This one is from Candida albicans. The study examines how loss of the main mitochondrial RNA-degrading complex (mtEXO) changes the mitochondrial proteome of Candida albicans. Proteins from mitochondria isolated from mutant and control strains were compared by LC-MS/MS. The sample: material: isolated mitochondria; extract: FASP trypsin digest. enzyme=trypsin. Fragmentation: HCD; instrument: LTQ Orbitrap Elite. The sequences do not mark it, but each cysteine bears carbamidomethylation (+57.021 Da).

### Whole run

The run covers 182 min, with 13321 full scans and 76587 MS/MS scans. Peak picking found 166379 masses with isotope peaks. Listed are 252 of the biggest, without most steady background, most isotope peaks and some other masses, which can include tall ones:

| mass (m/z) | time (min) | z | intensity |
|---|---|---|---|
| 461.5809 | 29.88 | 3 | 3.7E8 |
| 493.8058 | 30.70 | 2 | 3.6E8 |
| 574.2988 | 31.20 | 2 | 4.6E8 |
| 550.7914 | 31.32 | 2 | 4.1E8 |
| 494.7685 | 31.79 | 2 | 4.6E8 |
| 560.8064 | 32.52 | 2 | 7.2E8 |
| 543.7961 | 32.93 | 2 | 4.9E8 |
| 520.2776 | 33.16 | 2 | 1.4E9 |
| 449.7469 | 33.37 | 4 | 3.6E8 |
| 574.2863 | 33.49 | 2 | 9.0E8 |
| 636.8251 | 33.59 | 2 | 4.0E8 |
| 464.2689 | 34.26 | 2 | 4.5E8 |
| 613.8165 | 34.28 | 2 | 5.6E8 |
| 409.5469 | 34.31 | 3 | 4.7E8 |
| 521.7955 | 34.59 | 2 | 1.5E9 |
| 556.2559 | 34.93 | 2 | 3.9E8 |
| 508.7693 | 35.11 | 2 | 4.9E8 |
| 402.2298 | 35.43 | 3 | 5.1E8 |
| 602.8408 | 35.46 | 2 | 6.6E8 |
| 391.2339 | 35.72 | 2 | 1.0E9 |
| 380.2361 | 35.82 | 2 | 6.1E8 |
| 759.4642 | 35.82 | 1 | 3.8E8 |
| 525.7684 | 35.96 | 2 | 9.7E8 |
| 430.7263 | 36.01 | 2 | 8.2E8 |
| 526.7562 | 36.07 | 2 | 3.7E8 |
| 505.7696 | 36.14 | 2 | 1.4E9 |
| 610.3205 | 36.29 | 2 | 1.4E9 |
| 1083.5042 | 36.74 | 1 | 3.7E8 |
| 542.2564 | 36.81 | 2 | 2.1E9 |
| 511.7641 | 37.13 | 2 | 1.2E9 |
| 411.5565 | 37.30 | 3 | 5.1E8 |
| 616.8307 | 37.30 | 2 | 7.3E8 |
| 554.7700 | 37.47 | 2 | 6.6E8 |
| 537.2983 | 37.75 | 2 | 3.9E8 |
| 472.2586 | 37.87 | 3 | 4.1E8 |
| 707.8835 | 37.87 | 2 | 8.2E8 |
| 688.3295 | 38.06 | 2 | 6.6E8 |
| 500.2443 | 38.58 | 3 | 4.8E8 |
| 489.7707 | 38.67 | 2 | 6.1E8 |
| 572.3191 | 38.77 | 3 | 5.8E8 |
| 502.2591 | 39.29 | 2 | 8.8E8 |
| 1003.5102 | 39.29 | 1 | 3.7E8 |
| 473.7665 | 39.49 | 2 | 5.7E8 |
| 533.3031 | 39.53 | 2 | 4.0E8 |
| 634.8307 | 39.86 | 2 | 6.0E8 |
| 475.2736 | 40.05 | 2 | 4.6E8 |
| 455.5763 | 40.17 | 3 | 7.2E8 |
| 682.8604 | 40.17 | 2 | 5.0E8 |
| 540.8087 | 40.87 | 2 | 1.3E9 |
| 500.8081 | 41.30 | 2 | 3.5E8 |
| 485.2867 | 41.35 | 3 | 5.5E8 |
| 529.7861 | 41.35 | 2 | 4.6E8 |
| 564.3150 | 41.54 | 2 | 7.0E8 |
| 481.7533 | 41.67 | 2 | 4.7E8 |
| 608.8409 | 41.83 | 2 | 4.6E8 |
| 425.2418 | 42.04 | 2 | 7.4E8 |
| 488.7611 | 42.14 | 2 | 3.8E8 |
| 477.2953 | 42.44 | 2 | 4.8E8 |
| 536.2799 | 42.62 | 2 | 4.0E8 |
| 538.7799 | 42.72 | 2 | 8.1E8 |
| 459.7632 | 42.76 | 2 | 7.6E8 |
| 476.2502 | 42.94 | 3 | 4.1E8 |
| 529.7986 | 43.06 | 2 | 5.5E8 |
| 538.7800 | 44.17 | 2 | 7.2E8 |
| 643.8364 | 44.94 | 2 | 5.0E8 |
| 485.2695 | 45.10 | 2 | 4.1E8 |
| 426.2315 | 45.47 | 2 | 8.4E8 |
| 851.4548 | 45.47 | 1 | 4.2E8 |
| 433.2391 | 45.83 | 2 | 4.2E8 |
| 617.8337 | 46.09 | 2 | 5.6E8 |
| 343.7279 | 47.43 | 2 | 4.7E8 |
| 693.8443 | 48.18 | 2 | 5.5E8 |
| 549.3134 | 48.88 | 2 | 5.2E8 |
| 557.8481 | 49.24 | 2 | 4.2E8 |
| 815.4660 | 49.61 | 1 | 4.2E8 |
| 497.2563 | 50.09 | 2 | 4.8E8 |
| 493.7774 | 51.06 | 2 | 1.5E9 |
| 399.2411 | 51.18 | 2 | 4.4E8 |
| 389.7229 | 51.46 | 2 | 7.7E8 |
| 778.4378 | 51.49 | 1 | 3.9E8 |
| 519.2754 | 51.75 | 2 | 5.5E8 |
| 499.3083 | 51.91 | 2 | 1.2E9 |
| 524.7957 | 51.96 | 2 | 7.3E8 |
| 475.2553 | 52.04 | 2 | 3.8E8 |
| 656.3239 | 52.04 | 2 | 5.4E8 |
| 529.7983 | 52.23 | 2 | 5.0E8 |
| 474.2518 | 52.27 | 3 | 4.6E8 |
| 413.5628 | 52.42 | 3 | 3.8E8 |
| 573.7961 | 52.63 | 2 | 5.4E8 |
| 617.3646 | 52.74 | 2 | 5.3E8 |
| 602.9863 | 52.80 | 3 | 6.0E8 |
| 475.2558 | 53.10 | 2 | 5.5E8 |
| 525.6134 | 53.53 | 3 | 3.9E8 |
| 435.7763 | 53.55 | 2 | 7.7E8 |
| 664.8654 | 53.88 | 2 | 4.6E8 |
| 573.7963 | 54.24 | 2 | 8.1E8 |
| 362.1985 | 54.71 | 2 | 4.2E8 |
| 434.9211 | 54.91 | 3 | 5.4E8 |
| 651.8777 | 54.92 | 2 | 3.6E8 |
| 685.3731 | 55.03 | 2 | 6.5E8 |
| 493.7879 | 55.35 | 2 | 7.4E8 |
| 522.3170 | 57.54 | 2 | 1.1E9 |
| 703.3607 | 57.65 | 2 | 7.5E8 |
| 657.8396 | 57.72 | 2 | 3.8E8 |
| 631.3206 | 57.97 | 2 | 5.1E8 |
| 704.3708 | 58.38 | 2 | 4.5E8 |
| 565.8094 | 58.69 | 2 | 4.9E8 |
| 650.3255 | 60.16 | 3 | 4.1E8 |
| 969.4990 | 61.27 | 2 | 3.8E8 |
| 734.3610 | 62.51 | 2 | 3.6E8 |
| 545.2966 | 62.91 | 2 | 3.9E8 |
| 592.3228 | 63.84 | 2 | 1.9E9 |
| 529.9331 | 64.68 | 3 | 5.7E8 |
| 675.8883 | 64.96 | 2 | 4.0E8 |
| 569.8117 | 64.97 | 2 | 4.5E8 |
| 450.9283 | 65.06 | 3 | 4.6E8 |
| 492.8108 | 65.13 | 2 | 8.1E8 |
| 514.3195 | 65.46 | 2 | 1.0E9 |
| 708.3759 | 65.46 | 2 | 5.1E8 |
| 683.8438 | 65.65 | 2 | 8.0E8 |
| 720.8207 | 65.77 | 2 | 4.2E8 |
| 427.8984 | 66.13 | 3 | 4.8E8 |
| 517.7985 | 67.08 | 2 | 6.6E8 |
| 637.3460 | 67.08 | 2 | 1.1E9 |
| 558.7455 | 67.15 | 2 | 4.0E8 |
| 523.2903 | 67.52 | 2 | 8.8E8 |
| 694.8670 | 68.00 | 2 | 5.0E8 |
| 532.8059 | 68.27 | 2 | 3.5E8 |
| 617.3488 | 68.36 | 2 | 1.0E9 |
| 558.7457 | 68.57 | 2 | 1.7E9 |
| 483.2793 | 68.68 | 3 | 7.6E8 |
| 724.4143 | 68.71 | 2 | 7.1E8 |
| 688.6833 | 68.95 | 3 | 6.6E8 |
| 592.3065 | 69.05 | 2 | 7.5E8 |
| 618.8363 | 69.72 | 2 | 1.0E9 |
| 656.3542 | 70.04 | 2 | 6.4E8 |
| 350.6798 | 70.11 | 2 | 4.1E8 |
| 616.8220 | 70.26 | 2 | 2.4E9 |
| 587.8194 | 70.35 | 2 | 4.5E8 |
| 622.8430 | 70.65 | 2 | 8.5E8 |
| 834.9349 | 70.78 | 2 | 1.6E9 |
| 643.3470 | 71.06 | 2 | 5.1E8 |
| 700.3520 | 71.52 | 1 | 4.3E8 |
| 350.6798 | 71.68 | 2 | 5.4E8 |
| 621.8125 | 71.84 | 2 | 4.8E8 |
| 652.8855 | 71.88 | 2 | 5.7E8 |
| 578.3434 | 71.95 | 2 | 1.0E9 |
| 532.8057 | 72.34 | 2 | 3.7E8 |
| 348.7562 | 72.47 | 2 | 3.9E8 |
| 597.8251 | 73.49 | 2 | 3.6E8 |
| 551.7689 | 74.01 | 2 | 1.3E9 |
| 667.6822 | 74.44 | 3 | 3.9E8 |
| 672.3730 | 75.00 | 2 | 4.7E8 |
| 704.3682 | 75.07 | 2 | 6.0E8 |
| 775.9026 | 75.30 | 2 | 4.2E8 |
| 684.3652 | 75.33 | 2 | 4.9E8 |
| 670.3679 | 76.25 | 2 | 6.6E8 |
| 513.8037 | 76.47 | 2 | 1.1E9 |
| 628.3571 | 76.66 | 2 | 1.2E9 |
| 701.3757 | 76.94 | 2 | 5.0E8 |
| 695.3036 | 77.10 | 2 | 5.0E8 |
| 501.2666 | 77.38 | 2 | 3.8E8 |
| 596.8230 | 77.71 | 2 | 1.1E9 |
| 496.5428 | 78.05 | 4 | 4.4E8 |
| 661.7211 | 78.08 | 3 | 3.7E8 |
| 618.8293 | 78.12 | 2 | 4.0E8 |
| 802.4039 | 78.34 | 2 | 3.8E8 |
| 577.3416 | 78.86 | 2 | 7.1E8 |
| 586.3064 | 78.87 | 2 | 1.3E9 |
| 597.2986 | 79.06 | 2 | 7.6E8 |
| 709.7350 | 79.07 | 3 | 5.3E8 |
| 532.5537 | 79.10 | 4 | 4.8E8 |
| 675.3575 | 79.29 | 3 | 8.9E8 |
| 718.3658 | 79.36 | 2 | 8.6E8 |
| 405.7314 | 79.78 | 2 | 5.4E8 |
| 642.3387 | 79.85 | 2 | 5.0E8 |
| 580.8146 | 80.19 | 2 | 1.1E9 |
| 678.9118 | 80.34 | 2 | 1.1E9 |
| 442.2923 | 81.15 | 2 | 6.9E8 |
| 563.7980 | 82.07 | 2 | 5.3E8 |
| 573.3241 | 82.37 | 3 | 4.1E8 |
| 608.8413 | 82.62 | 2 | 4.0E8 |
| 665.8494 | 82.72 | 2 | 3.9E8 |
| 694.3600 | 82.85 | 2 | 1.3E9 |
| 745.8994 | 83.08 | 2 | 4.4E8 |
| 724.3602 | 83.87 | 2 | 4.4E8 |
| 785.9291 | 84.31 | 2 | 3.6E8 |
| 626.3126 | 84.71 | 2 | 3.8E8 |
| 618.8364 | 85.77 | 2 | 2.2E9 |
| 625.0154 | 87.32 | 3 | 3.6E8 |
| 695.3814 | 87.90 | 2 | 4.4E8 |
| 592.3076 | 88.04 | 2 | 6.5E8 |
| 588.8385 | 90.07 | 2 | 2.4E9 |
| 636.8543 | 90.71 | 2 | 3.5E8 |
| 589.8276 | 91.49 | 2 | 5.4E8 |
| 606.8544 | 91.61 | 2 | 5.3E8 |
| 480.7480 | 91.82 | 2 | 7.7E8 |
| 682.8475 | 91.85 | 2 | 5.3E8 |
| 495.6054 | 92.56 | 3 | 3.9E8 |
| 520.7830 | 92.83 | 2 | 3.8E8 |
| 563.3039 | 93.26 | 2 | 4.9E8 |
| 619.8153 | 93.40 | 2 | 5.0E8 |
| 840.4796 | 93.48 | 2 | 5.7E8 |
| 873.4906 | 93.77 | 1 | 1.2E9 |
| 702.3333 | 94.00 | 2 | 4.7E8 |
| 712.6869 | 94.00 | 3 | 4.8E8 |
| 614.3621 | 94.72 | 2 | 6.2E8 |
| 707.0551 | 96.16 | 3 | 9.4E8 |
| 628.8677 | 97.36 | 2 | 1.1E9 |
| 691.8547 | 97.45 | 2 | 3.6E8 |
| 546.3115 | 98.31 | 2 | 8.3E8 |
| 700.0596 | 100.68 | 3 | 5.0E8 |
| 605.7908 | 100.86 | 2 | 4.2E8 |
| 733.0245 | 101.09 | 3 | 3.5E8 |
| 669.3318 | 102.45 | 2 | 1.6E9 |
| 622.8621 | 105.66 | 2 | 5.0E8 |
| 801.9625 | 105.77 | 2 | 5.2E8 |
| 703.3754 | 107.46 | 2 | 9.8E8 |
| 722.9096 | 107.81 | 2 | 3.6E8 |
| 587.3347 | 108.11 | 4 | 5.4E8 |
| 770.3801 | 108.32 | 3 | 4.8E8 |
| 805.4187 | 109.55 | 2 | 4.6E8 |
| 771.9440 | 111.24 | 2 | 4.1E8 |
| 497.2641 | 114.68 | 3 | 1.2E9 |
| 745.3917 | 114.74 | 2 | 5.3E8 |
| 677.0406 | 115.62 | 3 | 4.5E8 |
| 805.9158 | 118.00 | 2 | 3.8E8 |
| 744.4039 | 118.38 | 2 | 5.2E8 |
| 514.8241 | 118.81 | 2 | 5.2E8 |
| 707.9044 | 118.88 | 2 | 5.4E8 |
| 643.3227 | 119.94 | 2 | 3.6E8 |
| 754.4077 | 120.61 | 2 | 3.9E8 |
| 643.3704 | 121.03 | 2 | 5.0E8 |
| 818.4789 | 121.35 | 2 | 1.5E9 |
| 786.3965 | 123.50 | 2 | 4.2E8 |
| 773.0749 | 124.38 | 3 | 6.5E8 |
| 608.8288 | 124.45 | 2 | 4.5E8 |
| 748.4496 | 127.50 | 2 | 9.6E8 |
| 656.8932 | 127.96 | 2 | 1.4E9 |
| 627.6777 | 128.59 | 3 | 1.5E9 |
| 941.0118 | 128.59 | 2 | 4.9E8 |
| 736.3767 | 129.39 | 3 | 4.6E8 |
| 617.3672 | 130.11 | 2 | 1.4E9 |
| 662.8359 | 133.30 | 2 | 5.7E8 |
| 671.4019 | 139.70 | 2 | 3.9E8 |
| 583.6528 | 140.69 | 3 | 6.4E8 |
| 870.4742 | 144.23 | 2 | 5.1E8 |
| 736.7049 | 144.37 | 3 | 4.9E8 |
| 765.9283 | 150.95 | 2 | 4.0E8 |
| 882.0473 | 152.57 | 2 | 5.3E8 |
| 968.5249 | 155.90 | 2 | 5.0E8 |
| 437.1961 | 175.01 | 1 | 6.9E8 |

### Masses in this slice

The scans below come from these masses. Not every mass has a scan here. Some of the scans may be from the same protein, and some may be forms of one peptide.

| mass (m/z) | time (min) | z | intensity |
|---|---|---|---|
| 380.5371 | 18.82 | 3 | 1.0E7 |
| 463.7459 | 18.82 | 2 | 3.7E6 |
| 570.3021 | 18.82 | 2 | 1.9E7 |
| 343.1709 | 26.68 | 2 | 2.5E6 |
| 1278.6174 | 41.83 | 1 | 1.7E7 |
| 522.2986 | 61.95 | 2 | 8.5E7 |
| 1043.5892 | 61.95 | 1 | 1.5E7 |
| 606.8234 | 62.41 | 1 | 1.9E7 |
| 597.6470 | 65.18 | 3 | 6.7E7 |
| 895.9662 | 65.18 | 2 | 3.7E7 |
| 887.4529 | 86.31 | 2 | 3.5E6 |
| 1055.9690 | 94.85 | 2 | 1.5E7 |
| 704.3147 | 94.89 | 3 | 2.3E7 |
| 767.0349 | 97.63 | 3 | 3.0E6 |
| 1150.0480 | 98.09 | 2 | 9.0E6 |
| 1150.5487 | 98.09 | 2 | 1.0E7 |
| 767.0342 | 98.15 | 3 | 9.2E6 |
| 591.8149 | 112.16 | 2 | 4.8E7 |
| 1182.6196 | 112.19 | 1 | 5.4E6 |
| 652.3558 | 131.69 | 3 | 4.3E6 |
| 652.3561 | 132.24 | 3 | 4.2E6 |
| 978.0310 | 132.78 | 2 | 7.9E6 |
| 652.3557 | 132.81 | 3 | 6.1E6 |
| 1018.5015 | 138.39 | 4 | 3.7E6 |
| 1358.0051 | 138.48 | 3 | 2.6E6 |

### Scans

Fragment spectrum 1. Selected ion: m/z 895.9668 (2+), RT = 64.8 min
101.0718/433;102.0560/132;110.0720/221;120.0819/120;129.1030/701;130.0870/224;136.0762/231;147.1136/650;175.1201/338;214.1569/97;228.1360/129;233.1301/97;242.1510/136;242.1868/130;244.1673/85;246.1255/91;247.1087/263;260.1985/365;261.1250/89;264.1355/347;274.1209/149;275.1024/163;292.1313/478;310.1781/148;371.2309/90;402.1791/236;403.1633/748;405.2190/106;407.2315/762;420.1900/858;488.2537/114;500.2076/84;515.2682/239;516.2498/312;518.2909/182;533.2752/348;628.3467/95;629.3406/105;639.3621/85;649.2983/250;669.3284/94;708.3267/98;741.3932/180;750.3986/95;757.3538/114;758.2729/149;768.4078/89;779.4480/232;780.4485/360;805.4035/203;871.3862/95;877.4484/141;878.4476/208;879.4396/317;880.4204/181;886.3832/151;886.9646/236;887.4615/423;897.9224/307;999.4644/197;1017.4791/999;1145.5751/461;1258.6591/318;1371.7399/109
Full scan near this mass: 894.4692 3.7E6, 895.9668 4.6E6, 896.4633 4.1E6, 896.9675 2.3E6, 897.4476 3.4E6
Interpreted peaks: a1 101.0718 | E immonium 102.0560 | y1-H2O 129.1030 | y1-NH3 130.0870 | Y immonium 136.0762 | y1 147.1136 | int. QI-CO 214.1569 | int. QI 242.1510 | y2-H2O 242.1868 | y2 260.1985 | a2 264.1355 | b2-H2O 274.1209 | b2-NH3 275.1024 | b2 292.1313 | y3-H2O 371.2309 | b3-H2O 402.1791 | b3-NH3 403.1633 | b3 420.1900 | b4-H2O 515.2682 | b4-NH3 516.2498 | b4 533.2752 | b5-H2O 628.3467 | y13-H2O 2+ 741.3932 | y13 2+ 750.3986 | y7 805.4035 | precursor-H2O 2+ 886.9646 | precursor-NH3 2+ 887.4615 | y9-H2O 999.4644 | y9 1017.4791 | y10 1145.5751 | y11 1258.6591 | y12 1371.7399
Suggested sequence: QYQIIKPDATDEEIK
P(correct): 99%

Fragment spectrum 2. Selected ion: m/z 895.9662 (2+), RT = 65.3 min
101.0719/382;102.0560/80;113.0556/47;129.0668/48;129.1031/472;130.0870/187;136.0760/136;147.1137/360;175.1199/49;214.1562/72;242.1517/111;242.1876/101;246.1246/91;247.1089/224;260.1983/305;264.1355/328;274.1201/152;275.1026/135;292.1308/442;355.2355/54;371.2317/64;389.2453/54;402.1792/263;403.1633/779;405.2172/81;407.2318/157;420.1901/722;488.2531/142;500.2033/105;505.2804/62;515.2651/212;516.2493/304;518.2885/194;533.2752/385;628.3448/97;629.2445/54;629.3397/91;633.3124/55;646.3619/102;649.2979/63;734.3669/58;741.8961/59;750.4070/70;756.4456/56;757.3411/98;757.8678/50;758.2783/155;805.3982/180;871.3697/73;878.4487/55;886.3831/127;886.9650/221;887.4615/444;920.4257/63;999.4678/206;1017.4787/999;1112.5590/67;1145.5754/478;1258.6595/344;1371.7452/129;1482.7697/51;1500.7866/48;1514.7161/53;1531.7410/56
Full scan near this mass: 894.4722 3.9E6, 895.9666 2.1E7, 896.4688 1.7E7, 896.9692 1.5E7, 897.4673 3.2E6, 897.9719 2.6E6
The same precursor as scan 1. The peaks in common include scan 1's y1, y2, y7, y9, y10, y11, y12 and y13 2+.
Interpreted peaks: a1 101.0719 | E immonium 102.0560 | y1-H2O 129.1031 | y1-NH3 130.0870 | Y immonium 136.0760 | y1 147.1137 | int. QI-CO 214.1562 | int. QI 242.1517 | y2-H2O 242.1876 | y2 260.1983 | a2 264.1355 | b2-H2O 274.1201 | b2-NH3 275.1026 | b2 292.1308 | int. QII 355.2355 | y3-H2O 371.2317 | y3 389.2453 | b3-H2O 402.1792 | b3-NH3 403.1633 | int. YQI 405.2172 | b3 420.1901 | int. PDATD 500.2033 | a4 505.2804 | b4-H2O 515.2651 | b4-NH3 516.2493 | y4 518.2885 | b4 533.2752 | b5-H2O 628.3448 | int. PDATDE 629.2445 | y5 633.3124 | b5 646.3619 | y6 734.3669 | y13-NH3 2+ 741.8961 | y13 2+ 750.4070 | b6-H2O 756.4456 | y7 805.3982 | precursor-H2O 2+ 886.9650 | precursor-NH3 2+ 887.4615 | y8 920.4257 | y9-H2O 999.4678 | y9 1017.4787 | y10 1145.5754 | y11 1258.6595 | y12 1371.7452 | y13-NH3 1482.7697 | b13-NH3 1514.7161 | b13 1531.7410
Suggested sequence: QYQIIKPDATDEEIK
P(correct): 99%

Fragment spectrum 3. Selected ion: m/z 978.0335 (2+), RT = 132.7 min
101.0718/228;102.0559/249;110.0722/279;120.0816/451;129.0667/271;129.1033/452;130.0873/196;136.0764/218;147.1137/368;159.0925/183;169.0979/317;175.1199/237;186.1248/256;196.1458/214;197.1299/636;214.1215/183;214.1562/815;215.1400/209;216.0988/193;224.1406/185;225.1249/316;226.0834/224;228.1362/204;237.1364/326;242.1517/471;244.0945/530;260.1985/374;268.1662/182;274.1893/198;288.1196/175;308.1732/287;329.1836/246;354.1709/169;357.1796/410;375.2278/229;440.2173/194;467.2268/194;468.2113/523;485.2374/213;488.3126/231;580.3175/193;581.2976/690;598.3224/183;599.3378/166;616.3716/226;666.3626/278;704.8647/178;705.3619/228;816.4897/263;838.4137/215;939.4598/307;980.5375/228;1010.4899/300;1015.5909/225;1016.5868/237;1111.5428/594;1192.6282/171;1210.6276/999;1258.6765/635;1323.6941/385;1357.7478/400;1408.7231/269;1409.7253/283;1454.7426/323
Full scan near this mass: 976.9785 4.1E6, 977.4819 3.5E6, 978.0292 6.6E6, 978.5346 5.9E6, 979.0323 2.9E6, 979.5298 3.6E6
Interpreted peaks: a1 101.0718 | E immonium 102.0559 | y1-H2O 129.1033 | y1-NH3 130.0873 | y1 147.1137 | a2 214.1562 | b2-H2O 224.1406 | b2-NH3 225.1249 | b2 242.1517 | y2 260.1985 | int. QSL 329.1836 | b3-NH3 354.1709 | int. IEN 357.1796 | y3 375.2278 | b4-H2O 467.2268 | b4-NH3 468.2113 | b4 485.2374 | y4 488.3126 | b5-H2O 580.3175 | b5-NH3 581.2976 | b5 598.3224 | y5-NH3 599.3378 | y5 616.3716 | y7 816.4897 | y9 1015.5909 | y9 iso1 1016.5868 | y11 1258.6765 | y12 1357.7478
Suggested sequence: QIENLVNEAQSLQLDLK
P(correct): 99%

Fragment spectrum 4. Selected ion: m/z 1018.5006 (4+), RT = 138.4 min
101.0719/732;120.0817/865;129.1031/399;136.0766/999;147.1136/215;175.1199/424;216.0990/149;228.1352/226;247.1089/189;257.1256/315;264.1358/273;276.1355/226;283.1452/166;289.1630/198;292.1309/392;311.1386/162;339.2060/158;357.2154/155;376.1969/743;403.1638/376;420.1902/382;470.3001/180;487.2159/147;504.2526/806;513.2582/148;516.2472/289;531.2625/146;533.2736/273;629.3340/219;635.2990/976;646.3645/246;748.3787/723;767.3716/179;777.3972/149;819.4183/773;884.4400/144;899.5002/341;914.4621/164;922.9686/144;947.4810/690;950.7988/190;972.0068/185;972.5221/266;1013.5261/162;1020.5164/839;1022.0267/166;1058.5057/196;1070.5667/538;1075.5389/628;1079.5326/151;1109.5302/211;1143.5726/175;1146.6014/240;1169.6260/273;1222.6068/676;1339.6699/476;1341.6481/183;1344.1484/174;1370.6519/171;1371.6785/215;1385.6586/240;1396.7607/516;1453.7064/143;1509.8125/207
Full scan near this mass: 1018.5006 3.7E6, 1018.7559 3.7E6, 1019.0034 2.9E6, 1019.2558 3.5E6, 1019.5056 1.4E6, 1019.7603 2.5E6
Against scan 1, this peptide measures about 2280.05 Da heavier. The peaks in common include that scan's b2, b3 and b4.
Interpreted peaks: a1 101.0719 | F immonium 120.0817 | Y immonium 136.0766 | y1 175.1199 | int. SQ 216.0990 | int. QQ 257.1256 | a2 264.1358 | int. FQ 276.1355 | int. YF-CO 283.1452 | y2 289.1630 | b2 292.1309 | int. YF 311.1386 | y3 376.1969 | b3-NH3 403.1638 | b3 420.1902 | y4 504.2526 | b4-NH3 516.2472 | b4 533.2736 | b5-NH3 629.3340 | y5 635.2990 | b5 646.3645 | y6 748.3787 | y7 819.4183 | y8 947.4810 | b17 2+ 972.0068 | y9-NH3 1058.5057 | y9 1075.5389 | b20 2+ 1143.5726 | y10 1222.6068 | y11 1385.6586
Suggested sequence: QYQIIKPDATDEEIKAVVEDGSQQYFQQALMQSNR
P(correct): 99%

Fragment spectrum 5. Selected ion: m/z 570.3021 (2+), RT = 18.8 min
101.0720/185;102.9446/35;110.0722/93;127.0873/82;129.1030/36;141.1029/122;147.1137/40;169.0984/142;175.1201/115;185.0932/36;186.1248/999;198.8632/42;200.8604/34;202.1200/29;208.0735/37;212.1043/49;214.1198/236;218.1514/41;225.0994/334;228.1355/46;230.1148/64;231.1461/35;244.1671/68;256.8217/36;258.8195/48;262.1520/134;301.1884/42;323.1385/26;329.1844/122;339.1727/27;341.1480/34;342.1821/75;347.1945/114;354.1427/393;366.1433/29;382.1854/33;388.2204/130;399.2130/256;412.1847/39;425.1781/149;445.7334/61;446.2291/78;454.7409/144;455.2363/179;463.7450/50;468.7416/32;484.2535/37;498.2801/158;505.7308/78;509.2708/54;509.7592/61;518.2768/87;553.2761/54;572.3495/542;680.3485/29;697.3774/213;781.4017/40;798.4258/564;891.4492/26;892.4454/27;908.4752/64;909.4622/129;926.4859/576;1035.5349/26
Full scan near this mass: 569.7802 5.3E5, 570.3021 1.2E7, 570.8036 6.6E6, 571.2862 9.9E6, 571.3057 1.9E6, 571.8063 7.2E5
Interpreted peaks: Q immonium 101.0720 | H immonium 110.0722 | y1 175.1201 | a2 186.1248 | int. QT-CO 202.1200 | int. QT-H2O 212.1043 | b2 214.1198 | int. HS 225.0994 | int. VQ 228.1355 | int. QT 230.1148 | y2 262.1520 | int. VQT 329.1844 | b3 342.1821 | y3-NH3 382.1854 | y3 399.2130 | y8-H2O 2+ 454.7409 | y8-NH3 2+ 455.2363 | y8 2+ 463.7450 | y4 498.2801 | b5-H2O 553.2761 | y6-NH3 680.3485 | y6 697.3774 | y7-NH3 781.4017 | y7 798.4258 | y8-H2O 908.4752 | y8-NH3 909.4622 | y8 926.4859
Suggested sequence: NVQTQAVHSR
P(correct): 99%

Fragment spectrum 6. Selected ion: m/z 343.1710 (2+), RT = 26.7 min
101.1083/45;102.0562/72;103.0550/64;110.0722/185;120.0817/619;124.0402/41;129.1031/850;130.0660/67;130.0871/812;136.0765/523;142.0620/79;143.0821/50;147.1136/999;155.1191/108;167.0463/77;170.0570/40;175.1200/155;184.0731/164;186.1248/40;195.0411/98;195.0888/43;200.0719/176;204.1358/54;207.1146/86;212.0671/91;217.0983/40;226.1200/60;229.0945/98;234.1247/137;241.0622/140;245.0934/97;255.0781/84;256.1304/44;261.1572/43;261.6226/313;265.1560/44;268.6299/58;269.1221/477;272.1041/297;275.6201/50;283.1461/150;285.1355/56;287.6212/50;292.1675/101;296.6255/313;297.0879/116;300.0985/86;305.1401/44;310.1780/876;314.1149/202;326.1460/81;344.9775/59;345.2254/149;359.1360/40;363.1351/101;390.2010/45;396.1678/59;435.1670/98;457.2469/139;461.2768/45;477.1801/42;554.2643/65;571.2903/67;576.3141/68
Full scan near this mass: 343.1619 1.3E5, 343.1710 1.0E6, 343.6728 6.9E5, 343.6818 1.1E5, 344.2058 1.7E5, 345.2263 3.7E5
Interpreted peaks: -
Suggested sequence: unassigned

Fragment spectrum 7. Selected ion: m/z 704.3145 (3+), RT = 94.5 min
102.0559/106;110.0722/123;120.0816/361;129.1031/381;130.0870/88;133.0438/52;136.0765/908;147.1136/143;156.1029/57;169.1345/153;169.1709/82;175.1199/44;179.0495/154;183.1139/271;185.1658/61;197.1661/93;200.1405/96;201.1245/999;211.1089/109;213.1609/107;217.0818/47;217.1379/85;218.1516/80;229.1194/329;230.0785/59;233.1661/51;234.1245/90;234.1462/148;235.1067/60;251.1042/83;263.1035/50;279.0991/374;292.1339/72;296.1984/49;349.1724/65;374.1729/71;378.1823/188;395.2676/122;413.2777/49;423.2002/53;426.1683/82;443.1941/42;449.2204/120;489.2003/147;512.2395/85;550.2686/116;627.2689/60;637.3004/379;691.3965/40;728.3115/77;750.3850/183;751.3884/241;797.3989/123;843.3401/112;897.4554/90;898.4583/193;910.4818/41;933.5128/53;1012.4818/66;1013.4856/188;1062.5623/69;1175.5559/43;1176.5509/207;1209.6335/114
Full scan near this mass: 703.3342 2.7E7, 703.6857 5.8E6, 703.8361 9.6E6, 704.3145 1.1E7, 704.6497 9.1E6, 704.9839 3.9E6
Interpreted peaks: E immonium 102.0559 | H immonium 110.0722 | F immonium 120.0816 | y1-H2O 129.1031 | y1-NH3 130.0870 | Y immonium 136.0765 | y1 147.1136 | a2 234.1245 | y2 234.1462 | y3 349.1724 | int. HGLD 423.2002 | y4 512.2395 | y5 627.2689 | y6 728.3115 | b7 797.3989 | y7 843.3401 | b8 910.4818
Suggested sequence: NFLHGLDLNDEDTDYDSK
P(correct): 99%

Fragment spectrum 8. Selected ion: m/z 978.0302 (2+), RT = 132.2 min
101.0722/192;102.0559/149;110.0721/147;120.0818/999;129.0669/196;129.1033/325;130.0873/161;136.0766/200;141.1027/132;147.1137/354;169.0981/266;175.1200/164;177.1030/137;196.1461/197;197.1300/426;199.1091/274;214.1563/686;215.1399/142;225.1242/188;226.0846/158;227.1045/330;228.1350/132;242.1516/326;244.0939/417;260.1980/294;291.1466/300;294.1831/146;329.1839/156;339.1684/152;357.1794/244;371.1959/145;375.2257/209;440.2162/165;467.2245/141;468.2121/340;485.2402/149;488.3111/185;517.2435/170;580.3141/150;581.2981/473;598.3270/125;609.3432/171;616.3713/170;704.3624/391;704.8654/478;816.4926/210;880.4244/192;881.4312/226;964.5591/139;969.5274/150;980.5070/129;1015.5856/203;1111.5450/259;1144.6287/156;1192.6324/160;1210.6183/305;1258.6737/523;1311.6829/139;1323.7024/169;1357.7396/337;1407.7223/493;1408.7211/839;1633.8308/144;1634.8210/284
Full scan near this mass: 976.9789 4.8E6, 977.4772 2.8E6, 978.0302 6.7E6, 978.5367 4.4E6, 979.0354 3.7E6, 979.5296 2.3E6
Same precursor as scan 3. Recurring here: that scan's y2, y3, y4, y5, y7, y9, y11 and y12.
Interpreted peaks: a1 101.0722 | E immonium 102.0559 | y1-H2O 129.1033 | y1-NH3 130.0873 | y1 147.1137 | a2 214.1563 | b2-NH3 225.1242 | b2 242.1516 | y2 260.1980 | int. QSL 329.1839 | int. IEN-H2O 339.1684 | int. IEN 357.1794 | b3 371.1959 | y3 375.2257 | b4-H2O 467.2245 | b4-NH3 468.2121 | b4 485.2402 | y4 488.3111 | b5-H2O 580.3141 | b5-NH3 581.2981 | b5 598.3270 | y5 616.3713 | y7 816.4926 | precursor-NH3 2+ 969.5274 | y9 1015.5856 | y10 1144.6287 | y11 1258.6737 | y12 1357.7396
Suggested sequence: QIENLVNEAQSLQLDLK
P(correct): 99%

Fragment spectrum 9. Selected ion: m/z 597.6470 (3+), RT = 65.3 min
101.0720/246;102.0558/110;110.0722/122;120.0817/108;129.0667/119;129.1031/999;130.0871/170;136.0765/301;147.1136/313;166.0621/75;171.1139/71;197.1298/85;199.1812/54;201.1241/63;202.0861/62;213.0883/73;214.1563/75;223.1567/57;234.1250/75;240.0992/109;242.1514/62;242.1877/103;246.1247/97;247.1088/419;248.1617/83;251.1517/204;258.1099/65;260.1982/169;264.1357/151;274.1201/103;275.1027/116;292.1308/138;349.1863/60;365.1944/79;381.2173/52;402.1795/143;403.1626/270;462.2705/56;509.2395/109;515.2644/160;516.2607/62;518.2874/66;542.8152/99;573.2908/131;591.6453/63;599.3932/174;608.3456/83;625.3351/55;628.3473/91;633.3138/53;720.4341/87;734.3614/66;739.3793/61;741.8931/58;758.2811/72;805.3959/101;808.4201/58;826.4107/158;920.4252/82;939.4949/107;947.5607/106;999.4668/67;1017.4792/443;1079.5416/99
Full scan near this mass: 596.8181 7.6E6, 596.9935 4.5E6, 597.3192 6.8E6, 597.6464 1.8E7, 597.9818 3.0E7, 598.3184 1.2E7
The same neutral mass as scan 1, in a different charge state. The peaks in common include that scan's b2, y1, y2, y7 and y9.
Interpreted peaks: a1 101.0720 | E immonium 102.0558 | y1-H2O 129.1031 | y1-NH3 130.0871 | Y immonium 136.0765 | y1 147.1136 | int. PD 213.0883 | int. QI-CO 214.1563 | int. QI 242.1514 | y2-H2O 242.1877 | y2 260.1982 | a2 264.1357 | b2-H2O 274.1201 | b2-NH3 275.1027 | b2 292.1308 | b3-H2O 402.1795 | b3-NH3 403.1626 | y9 2+ 509.2395 | b4-H2O 515.2644 | y4 518.2874 | y10 2+ 573.2908 | precursor-H2O 3+ 591.6453 | b5-H2O 628.3473 | y5 633.3138 | y6 734.3614 | y13-NH3 2+ 741.8931 | y7 805.3959 | y8 920.4252 | y9-H2O 999.4668 | y9 1017.4792
Suggested sequence: QYQIIKPDATDEEIK
P(correct): 99%

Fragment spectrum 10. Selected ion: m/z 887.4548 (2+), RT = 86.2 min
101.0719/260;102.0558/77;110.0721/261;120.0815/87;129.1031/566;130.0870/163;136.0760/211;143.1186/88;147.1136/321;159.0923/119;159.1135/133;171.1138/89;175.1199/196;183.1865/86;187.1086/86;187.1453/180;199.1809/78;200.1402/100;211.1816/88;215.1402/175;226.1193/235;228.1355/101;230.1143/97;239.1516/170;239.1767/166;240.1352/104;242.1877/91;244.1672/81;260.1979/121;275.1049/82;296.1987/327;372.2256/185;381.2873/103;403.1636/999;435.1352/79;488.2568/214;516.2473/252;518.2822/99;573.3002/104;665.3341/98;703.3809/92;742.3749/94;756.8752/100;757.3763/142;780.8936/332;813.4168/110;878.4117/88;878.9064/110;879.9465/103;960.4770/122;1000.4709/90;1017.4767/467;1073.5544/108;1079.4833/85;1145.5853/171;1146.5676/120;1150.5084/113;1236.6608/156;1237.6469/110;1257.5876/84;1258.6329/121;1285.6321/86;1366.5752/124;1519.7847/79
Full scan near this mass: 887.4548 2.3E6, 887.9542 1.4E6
Relative to scan 2, the neutral mass is about 17.02 Da lighter. Recurring here: that scan's y1, y2, y4, y9 and y10. Moved by the same mass: scan 2's b2 to 275.1049, b3 to 403.1636, b4 to 516.2473.
Interpreted peaks: Q immonium 101.0719 | E immonium 102.0558 | y1-H2O 129.1031 | y1-NH3 130.0870 | Y immonium 136.0760 | y1 147.1136 | y2-H2O 242.1877 | y2 260.1979 | b2 275.1049 | b3 403.1636 | b4 516.2473 | y4 518.2822 | y9 1017.4767 | y10 1145.5853
Suggested sequence: (pyro)-QYQIIKPDATDEEIK
P(correct): 99%

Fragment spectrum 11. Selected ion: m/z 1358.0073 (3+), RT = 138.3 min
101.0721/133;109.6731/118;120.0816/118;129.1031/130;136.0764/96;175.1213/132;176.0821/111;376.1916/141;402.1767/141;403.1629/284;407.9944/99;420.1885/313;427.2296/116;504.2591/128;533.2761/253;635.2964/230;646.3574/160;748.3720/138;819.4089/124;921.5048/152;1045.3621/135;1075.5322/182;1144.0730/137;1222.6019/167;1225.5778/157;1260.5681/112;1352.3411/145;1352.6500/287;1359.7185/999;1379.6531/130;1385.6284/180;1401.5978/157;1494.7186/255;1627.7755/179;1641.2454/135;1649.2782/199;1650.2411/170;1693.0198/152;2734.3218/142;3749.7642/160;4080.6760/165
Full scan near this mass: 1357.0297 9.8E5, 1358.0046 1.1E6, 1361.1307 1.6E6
Interpreted peaks: a1 101.0721 | F immonium 120.0816 | Y immonium 136.0764 | y1 175.1213 | y3 376.1916 | b3-H2O 402.1767 | b3-NH3 403.1629 | b3 420.1885 | y4 504.2591 | b4 533.2761 | y5 635.2964 | b5 646.3574 | y6 748.3720 | y7 819.4089 | y9 1075.5322 | y10 1222.6019 | b14-NH3 1627.7755 | y29 2+ 1649.2782
Suggested sequence: QYQIIKPDATDEEIKAVVEDGSQQYFQQALMQSNR with an M+1 precursor
P(correct): 90%

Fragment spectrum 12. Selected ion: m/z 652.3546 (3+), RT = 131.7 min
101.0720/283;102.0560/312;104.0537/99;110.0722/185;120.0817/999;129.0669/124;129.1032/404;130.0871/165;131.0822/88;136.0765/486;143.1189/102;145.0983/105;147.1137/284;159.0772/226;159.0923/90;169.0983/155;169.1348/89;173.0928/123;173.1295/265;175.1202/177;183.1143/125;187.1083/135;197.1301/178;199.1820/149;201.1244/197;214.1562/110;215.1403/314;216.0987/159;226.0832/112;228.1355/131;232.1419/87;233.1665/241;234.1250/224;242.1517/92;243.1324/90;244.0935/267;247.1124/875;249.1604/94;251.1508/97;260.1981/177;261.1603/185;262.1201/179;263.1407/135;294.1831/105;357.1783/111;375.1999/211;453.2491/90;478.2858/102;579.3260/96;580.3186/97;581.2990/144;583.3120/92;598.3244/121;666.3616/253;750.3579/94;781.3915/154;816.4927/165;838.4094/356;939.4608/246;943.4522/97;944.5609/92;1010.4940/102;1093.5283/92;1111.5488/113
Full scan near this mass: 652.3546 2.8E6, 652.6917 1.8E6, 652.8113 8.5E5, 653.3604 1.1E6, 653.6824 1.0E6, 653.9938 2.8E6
The same neutral mass as scan 8, in a different charge state. The peaks in common include scan 8's b2, b5, y1, y2 and y7.
Interpreted peaks: a1 101.0720 | E immonium 102.0560 | y1-H2O 129.1032 | y1-NH3 130.0871 | y1 147.1137 | a2 214.1562 | b2 242.1517 | y2 260.1981 | b5-H2O 580.3186 | b5-NH3 581.2990 | b5 598.3244 | y7 816.4927
Suggested sequence: QIENLVNEAQSLQLDLK
P(correct): 90%

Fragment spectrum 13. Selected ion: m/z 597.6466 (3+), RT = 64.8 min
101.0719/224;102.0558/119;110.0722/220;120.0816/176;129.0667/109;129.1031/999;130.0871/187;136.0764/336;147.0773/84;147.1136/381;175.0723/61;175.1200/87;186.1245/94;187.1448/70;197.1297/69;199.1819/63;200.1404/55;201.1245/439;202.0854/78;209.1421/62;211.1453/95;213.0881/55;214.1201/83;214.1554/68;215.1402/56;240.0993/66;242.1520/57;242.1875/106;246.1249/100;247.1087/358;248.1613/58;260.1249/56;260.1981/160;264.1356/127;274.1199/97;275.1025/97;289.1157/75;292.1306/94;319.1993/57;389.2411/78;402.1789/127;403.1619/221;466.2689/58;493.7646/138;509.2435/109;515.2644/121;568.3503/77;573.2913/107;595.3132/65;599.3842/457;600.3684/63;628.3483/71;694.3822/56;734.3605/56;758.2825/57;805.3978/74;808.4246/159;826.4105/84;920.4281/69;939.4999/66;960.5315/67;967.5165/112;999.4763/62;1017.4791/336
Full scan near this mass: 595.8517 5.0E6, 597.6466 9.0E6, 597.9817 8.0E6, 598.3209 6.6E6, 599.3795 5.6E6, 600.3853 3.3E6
The same neutral mass as scan 2, in a different charge state. Shared peaks include scan 2's b2, y1, y2, y3, y6, y7, y8 and y9.
Interpreted peaks: a1 101.0719 | E immonium 102.0558 | y1-H2O 129.1031 | y1-NH3 130.0871 | Y immonium 136.0764 | y1 147.1136 | y2-H2O 242.1875 | y2 260.1981 | a2 264.1356 | b2-H2O 274.1199 | b2-NH3 275.1025 | b2 292.1306 | y3 389.2411 | b3-H2O 402.1789 | b3-NH3 403.1619 | y9 2+ 509.2435 | b4-H2O 515.2644 | y10 2+ 573.2913 | b5-H2O 628.3483 | y6 734.3605 | y7 805.3978 | y8 920.4281 | y9-H2O 999.4763 | y9 1017.4791
Suggested sequence: QYQIIKPDATDEEIK
P(correct): 99%

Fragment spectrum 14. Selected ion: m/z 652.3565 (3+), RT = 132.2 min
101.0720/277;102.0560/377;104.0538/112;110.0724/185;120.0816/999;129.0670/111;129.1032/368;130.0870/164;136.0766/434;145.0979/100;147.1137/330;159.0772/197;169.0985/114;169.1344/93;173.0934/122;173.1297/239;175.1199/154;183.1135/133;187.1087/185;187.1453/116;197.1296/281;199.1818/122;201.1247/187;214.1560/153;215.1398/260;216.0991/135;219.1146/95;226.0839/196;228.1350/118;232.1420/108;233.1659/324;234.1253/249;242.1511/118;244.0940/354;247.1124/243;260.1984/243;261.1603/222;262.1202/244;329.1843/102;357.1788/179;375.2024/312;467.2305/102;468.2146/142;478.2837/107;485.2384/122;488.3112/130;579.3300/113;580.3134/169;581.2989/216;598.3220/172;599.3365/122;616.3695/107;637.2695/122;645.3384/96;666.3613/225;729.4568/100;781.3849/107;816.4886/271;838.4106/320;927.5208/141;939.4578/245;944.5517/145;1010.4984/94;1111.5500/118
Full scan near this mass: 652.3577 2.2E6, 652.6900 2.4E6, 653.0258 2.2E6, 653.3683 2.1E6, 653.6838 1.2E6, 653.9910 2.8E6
The same neutral mass as scan 8, at another charge and at about the same time. The peaks in common include that scan's b2, b4, b5, y1, y2, y4, y5 and y7.
Interpreted peaks: a1 101.0720 | E immonium 102.0560 | y1-H2O 129.1032 | y1-NH3 130.0870 | y1 147.1137 | a2 214.1560 | b2 242.1511 | y2 260.1984 | int. QSL 329.1843 | int. IEN 357.1788 | b4-H2O 467.2305 | b4-NH3 468.2146 | b4 485.2384 | y4 488.3112 | b5-H2O 580.3134 | b5-NH3 581.2989 | b5 598.3220 | y5 616.3695 | y6 729.4568 | y7 816.4886 | y8-NH3 927.5208 | y8 944.5517
Suggested sequence: QIENLVNEAQSLQLDLK
P(correct): 99%

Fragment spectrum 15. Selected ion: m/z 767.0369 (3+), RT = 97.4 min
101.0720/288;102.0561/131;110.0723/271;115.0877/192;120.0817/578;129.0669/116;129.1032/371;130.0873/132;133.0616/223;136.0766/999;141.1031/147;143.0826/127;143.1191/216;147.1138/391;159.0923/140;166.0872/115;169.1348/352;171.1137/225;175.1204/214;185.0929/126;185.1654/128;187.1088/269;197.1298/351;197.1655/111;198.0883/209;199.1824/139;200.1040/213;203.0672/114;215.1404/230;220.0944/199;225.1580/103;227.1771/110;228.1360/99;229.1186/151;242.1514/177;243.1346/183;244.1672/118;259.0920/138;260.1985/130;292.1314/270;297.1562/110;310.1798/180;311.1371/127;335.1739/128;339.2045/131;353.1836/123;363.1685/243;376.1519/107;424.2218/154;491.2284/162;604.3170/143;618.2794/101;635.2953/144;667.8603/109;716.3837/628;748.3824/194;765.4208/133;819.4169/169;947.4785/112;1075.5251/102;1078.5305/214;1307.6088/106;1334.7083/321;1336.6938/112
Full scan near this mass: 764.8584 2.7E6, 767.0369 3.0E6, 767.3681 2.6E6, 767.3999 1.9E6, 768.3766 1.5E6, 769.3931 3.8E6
Compared with scan 4, this peptide measures about 1771.88 Da lighter. Recurring here: that scan's y1, y5, y6, y7, y8 and y9.
Interpreted peaks: Q immonium 101.0720 | E immonium 102.0561 | F immonium 120.0817 | Y immonium 136.0766 | a2 143.1191 | b2 171.1137 | y1 175.1204 | y5 635.2953 | y6 748.3824 | y7 819.4169 | y8 947.4785 | y9 1075.5251
Suggested sequence: AVVEDGSQQYFQQALMQSNR
P(correct): 90%

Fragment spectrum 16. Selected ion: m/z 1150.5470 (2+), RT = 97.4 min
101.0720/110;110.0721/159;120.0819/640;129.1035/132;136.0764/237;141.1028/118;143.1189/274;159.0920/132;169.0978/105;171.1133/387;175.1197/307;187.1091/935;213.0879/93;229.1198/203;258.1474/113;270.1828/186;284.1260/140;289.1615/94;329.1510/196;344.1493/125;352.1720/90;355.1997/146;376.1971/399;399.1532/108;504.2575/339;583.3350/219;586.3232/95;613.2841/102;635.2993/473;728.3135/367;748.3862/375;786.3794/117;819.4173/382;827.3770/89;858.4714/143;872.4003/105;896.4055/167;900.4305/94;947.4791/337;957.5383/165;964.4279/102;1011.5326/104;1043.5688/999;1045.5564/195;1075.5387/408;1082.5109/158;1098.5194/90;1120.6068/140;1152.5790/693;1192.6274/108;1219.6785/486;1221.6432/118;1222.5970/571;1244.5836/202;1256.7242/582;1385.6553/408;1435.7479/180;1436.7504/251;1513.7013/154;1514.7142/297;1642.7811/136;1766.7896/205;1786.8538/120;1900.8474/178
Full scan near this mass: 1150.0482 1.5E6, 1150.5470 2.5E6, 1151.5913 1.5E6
Relative to scan 15, the neutral mass is about 0.99 Da heavier. Recurring here: that scan's b2, y1, y5, y6, y7, y8 and y9.
Interpreted peaks: Q immonium 101.0720 | F immonium 120.0819 | Y immonium 136.0764 | a2 143.1189 | b2 171.1133 | y1 175.1197 | b3 270.1828 | y2 289.1615 | int. VED 344.1493 | y3 376.1971 | y4 504.2575 | y5 635.2993 | y6 748.3862 | b8 786.3794 | y7 819.4173 | y8 947.4791 | y9 1075.5387 | y10 1222.5970 | y11 1385.6553 | y12 1514.7142 | y13 1642.7811 | y15 1786.8538
Suggested sequence: AVVEDGSQQ(deam)YFQQALMQSNR
P(correct): 55%
Could also be: AVVEDGSQQYFQQALMQSNR with an M+1 precursor (35%)

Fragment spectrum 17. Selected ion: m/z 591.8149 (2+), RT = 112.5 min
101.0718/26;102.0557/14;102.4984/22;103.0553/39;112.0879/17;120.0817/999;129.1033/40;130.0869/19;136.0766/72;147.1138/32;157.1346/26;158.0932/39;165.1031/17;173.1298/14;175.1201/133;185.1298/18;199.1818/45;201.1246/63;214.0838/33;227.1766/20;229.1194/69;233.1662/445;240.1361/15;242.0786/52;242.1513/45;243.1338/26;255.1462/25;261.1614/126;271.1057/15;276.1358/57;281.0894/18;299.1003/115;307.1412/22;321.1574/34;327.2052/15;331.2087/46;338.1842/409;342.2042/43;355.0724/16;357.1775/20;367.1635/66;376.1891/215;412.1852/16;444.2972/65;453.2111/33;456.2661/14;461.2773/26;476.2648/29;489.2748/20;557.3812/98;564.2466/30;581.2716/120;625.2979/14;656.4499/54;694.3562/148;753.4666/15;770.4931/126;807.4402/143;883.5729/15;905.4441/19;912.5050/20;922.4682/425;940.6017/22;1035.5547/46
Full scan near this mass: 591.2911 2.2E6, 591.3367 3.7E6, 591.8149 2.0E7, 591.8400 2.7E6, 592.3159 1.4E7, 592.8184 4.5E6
Interpreted peaks: Q immonium 101.0718 | R-NH3 immonium 112.0879 | F immonium 120.0817 | Y immonium 136.0766 | y1-NH3 158.0932 | y1 175.1201 | int. LI-CO 199.1818 | int. LD-CO 201.1246 | int. LI 227.1766 | int. LD 229.1194 | a2 233.1662 | int. IQ 242.1513 | b2 261.1614 | y2-NH3 321.1574 | y2 338.1842 | int. LDL 342.2042 | int. IQD 357.1775 | b3 376.1891 | y3 453.2111 | a4 461.2773 | b4 489.2748 | y4-NH3 564.2466 | y4 581.2716 | y5 694.3562 | y6 807.4402 | y7-NH3 905.4441 | y7 922.4682 | y8 1035.5547
Suggested sequence: FLDLIQDYR
P(correct): 99%

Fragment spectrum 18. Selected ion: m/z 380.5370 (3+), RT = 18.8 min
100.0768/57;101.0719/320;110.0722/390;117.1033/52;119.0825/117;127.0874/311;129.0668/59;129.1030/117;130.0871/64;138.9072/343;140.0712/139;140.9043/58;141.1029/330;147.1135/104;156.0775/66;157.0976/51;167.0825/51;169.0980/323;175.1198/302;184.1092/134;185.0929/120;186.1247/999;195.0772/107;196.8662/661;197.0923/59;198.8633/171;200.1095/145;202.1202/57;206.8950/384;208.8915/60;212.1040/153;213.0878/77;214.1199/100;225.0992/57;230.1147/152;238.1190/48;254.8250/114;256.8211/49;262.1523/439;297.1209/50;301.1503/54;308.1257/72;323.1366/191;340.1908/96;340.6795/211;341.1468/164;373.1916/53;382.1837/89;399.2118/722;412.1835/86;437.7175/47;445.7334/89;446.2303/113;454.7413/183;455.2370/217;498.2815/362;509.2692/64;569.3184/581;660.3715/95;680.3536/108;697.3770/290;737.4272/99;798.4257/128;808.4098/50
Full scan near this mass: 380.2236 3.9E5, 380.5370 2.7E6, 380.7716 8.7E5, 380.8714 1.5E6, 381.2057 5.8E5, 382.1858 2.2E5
The same neutral mass as scan 5, at another charge and at about the same time. Shared peaks include that scan's b2, y1, y2, y3, y4, y6 and y7.
Interpreted peaks: Q immonium 101.0719 | H immonium 110.0722 | y1 175.1198 | a2 186.1247 | b2-NH3 197.0923 | y3 2+ 200.1095 | int. QT-CO 202.1202 | int. QT-H2O 212.1040 | b2 214.1199 | int. HS 225.0992 | int. QT 230.1147 | y2 262.1523 | int. TQA 301.1503 | y6-H2O 2+ 340.1908 | y6-NH3 2+ 340.6795 | y3-NH3 382.1837 | y3 399.2118 | y8-H2O 2+ 454.7413 | y8-NH3 2+ 455.2370 | y4 498.2815 | y5 569.3184 | y6-NH3 680.3536 | y6 697.3770 | y7 798.4257
Suggested sequence: NVQTQAVHSR
P(correct): 99%

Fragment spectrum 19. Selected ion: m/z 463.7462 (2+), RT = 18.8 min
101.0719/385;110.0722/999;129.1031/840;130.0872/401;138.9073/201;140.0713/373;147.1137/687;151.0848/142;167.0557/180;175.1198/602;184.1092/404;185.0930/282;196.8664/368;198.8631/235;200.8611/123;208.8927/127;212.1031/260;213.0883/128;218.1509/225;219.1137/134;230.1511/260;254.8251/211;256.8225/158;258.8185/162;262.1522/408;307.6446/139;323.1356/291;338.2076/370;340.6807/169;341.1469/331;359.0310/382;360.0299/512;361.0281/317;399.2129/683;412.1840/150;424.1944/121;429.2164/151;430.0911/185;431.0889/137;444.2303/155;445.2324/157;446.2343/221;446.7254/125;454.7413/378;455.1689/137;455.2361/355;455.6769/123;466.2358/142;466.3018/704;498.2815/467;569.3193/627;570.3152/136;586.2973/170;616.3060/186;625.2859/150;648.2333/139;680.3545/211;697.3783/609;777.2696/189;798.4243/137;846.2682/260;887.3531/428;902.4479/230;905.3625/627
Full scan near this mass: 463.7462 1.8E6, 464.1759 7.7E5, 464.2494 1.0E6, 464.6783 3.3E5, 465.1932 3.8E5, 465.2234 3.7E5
Compared with scan 18, the neutral mass is about 213.11 Da lighter. The two peak together, so the shorter may have broken off the longer in the ion source. The peaks in common include scan 18's y1, y2, y3, y4, y5, y6 and y7.
Interpreted peaks: a1 101.0719 | H immonium 110.0722 | y1 175.1198 | b2-H2O 212.1031 | b2-NH3 213.0883 | y2 262.1522 | y6-NH3 2+ 340.6807 | b3-NH3 341.1469 | y3 399.2129 | b4-NH3 412.1840 | b4 429.2164 | precursor-H2O 2+ 454.7413 | precursor-NH3 2+ 455.2361 | y4 498.2815 | y5 569.3193 | y6-NH3 680.3545 | y6 697.3783 | y7 798.4243
Suggested sequence: QTQAVHSR
P(correct): 99%

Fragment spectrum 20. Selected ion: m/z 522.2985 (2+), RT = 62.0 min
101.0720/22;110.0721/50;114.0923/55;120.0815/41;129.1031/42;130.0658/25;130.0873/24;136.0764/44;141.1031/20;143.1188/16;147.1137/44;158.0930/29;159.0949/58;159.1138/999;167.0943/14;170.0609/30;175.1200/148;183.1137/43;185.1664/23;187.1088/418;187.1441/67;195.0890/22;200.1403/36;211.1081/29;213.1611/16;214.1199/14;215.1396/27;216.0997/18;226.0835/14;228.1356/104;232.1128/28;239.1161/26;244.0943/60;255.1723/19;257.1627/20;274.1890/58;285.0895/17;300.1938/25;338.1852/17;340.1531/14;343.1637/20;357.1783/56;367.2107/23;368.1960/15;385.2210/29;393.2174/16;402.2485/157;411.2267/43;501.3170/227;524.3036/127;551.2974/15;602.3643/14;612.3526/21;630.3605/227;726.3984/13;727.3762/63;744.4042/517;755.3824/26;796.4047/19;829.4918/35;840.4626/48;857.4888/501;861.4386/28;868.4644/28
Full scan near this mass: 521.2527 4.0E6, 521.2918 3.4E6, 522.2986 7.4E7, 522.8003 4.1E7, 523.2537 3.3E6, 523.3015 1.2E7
Interpreted peaks: Q immonium 101.0720 | y1-NH3 158.0930 | a2 159.1138 | y1 175.1200 | int. VL-CO 185.1664 | b2 187.1088 | int. LN-CO 200.1403 | int. VL 213.1611 | int. NE-CO 216.0997 | int. NE-H2O 226.0835 | int. LN 228.1356 | int. NE 244.0943 | y2-NH3 257.1627 | y2 274.1890 | b3 300.1938 | int. NEV 343.1637 | int. LNE 357.1783 | y3-NH3 385.2210 | y3 402.2485 | y4 501.3170 | y5-H2O 612.3526 | y5 630.3605 | y6-H2O 726.3984 | y6-NH3 727.3762 | y6 744.4042 | y7-NH3 840.4626 | y7 857.4888
Suggested sequence: SVLNEVQVR
P(correct): 99%

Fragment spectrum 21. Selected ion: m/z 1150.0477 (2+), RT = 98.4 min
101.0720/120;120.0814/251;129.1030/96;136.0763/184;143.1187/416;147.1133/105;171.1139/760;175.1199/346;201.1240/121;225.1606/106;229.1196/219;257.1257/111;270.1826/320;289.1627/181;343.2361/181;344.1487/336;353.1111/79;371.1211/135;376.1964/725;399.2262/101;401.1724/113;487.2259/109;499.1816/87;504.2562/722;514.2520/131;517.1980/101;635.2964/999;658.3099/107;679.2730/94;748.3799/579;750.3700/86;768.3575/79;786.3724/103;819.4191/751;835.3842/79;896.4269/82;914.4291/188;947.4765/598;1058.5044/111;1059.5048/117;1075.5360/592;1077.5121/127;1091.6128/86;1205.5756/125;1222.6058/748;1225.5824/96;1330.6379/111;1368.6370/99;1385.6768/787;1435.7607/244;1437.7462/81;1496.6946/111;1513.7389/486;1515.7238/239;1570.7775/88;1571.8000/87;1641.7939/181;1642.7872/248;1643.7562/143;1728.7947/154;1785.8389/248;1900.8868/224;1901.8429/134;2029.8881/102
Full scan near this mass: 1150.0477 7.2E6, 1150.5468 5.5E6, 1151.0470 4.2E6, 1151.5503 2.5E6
The same neutral mass as scan 15, in a different charge state. Recurring here: that scan's b2, y1, y5, y6, y7, y8 and y9.
Interpreted peaks: Q immonium 101.0720 | F immonium 120.0814 | Y immonium 136.0763 | a2 143.1187 | b2 171.1139 | y1 175.1199 | int. VE-CO 201.1240 | int. VE 229.1196 | int. QQ 257.1257 | b3 270.1826 | y2 289.1627 | int. VED 344.1487 | y3 376.1964 | b4 399.2262 | int. VEDG 401.1724 | y4-NH3 487.2259 | y4 504.2562 | b5 514.2520 | y5 635.2964 | b7 658.3099 | y6 748.3799 | b8-H2O 768.3575 | b8 786.3724 | y7 819.4191 | b9-H2O 896.4269 | b9 914.4291 | y8 947.4765 | y9-NH3 1058.5044 | y9-NH3 iso1 1059.5048 | y9 1075.5360 | y10-NH3 1205.5756 | y10 1222.6058 | y11-NH3 1368.6370 | y11 1385.6768 | y12-NH3 1496.6946 | y12 1513.7389 | y13 1641.7939 | y13 iso1 1642.7872 | y15 1785.8389 | y16 1900.8868 | y17 2029.8881
Suggested sequence: AVVEDGSQQYFQQALMQSNR
P(correct): 99%

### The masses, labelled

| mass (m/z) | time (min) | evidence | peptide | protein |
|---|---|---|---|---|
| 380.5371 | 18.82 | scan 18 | NVQTQAVHSR | SSO2 |
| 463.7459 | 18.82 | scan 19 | QTQAVHSR | SSO2 |
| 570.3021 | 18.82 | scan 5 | NVQTQAVHSR | SSO2 |
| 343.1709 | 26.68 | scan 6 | unknown | - |
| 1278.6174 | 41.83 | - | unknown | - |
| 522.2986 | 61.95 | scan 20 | SVLNEVQVR | SSO2 |
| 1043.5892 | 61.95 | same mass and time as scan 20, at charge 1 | SVLNEVQVR | SSO2 |
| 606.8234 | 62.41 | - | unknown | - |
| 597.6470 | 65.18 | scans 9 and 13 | QYQIIKPDATDEEIK | SSO2 |
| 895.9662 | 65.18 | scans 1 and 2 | QYQIIKPDATDEEIK | SSO2 |
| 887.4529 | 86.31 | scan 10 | (pyro)-QYQIIKPDATDEEIK | SSO2 |
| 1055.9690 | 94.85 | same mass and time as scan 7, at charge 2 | NFLHGLDLNDEDTDYDSK | SSO2 |
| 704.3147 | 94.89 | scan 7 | NFLHGLDLNDEDTDYDSK | SSO2 |
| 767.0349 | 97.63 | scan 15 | AVVEDGSQQYFQQALMQSNR | SSO2 |
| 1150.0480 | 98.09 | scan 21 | AVVEDGSQQYFQQALMQSNR | SSO2 |
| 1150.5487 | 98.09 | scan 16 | AVVEDGSQQ(deam)YFQQALMQSNR (uncertain) | SSO2 |
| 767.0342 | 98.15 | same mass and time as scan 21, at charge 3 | AVVEDGSQQYFQQALMQSNR | SSO2 |
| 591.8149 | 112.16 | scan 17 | FLDLIQDYR | SSO2 |
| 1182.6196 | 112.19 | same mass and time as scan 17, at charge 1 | FLDLIQDYR | SSO2 |
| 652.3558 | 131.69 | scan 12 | QIENLVNEAQSLQLDLK | SSO2 |
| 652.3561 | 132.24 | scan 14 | QIENLVNEAQSLQLDLK | SSO2 |
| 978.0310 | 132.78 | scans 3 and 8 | QIENLVNEAQSLQLDLK | SSO2 |
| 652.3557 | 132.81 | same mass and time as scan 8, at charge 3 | QIENLVNEAQSLQLDLK | SSO2 |
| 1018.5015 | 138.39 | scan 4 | QYQIIKPDATDEEIKAVVEDGSQQYFQQALMQSNR | SSO2 |
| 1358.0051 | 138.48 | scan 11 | QYQIIKPDATDEEIKAVVEDGSQQYFQQALMQSNR with an M+1 precursor | SSO2 |

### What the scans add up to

- Scans 1, 2, 3, 4, 5, 7, 8, 9, 10, 11, 12, 13, 14, 15, 16, 17, 18, 19, 20 and 21: 9 peptides of Protein transport protein SSO2 (SSO2, Q59YF0). These scans cover residues 66-100, 105-114, 129-137, 154-188 and 194-202 of its 295 residues.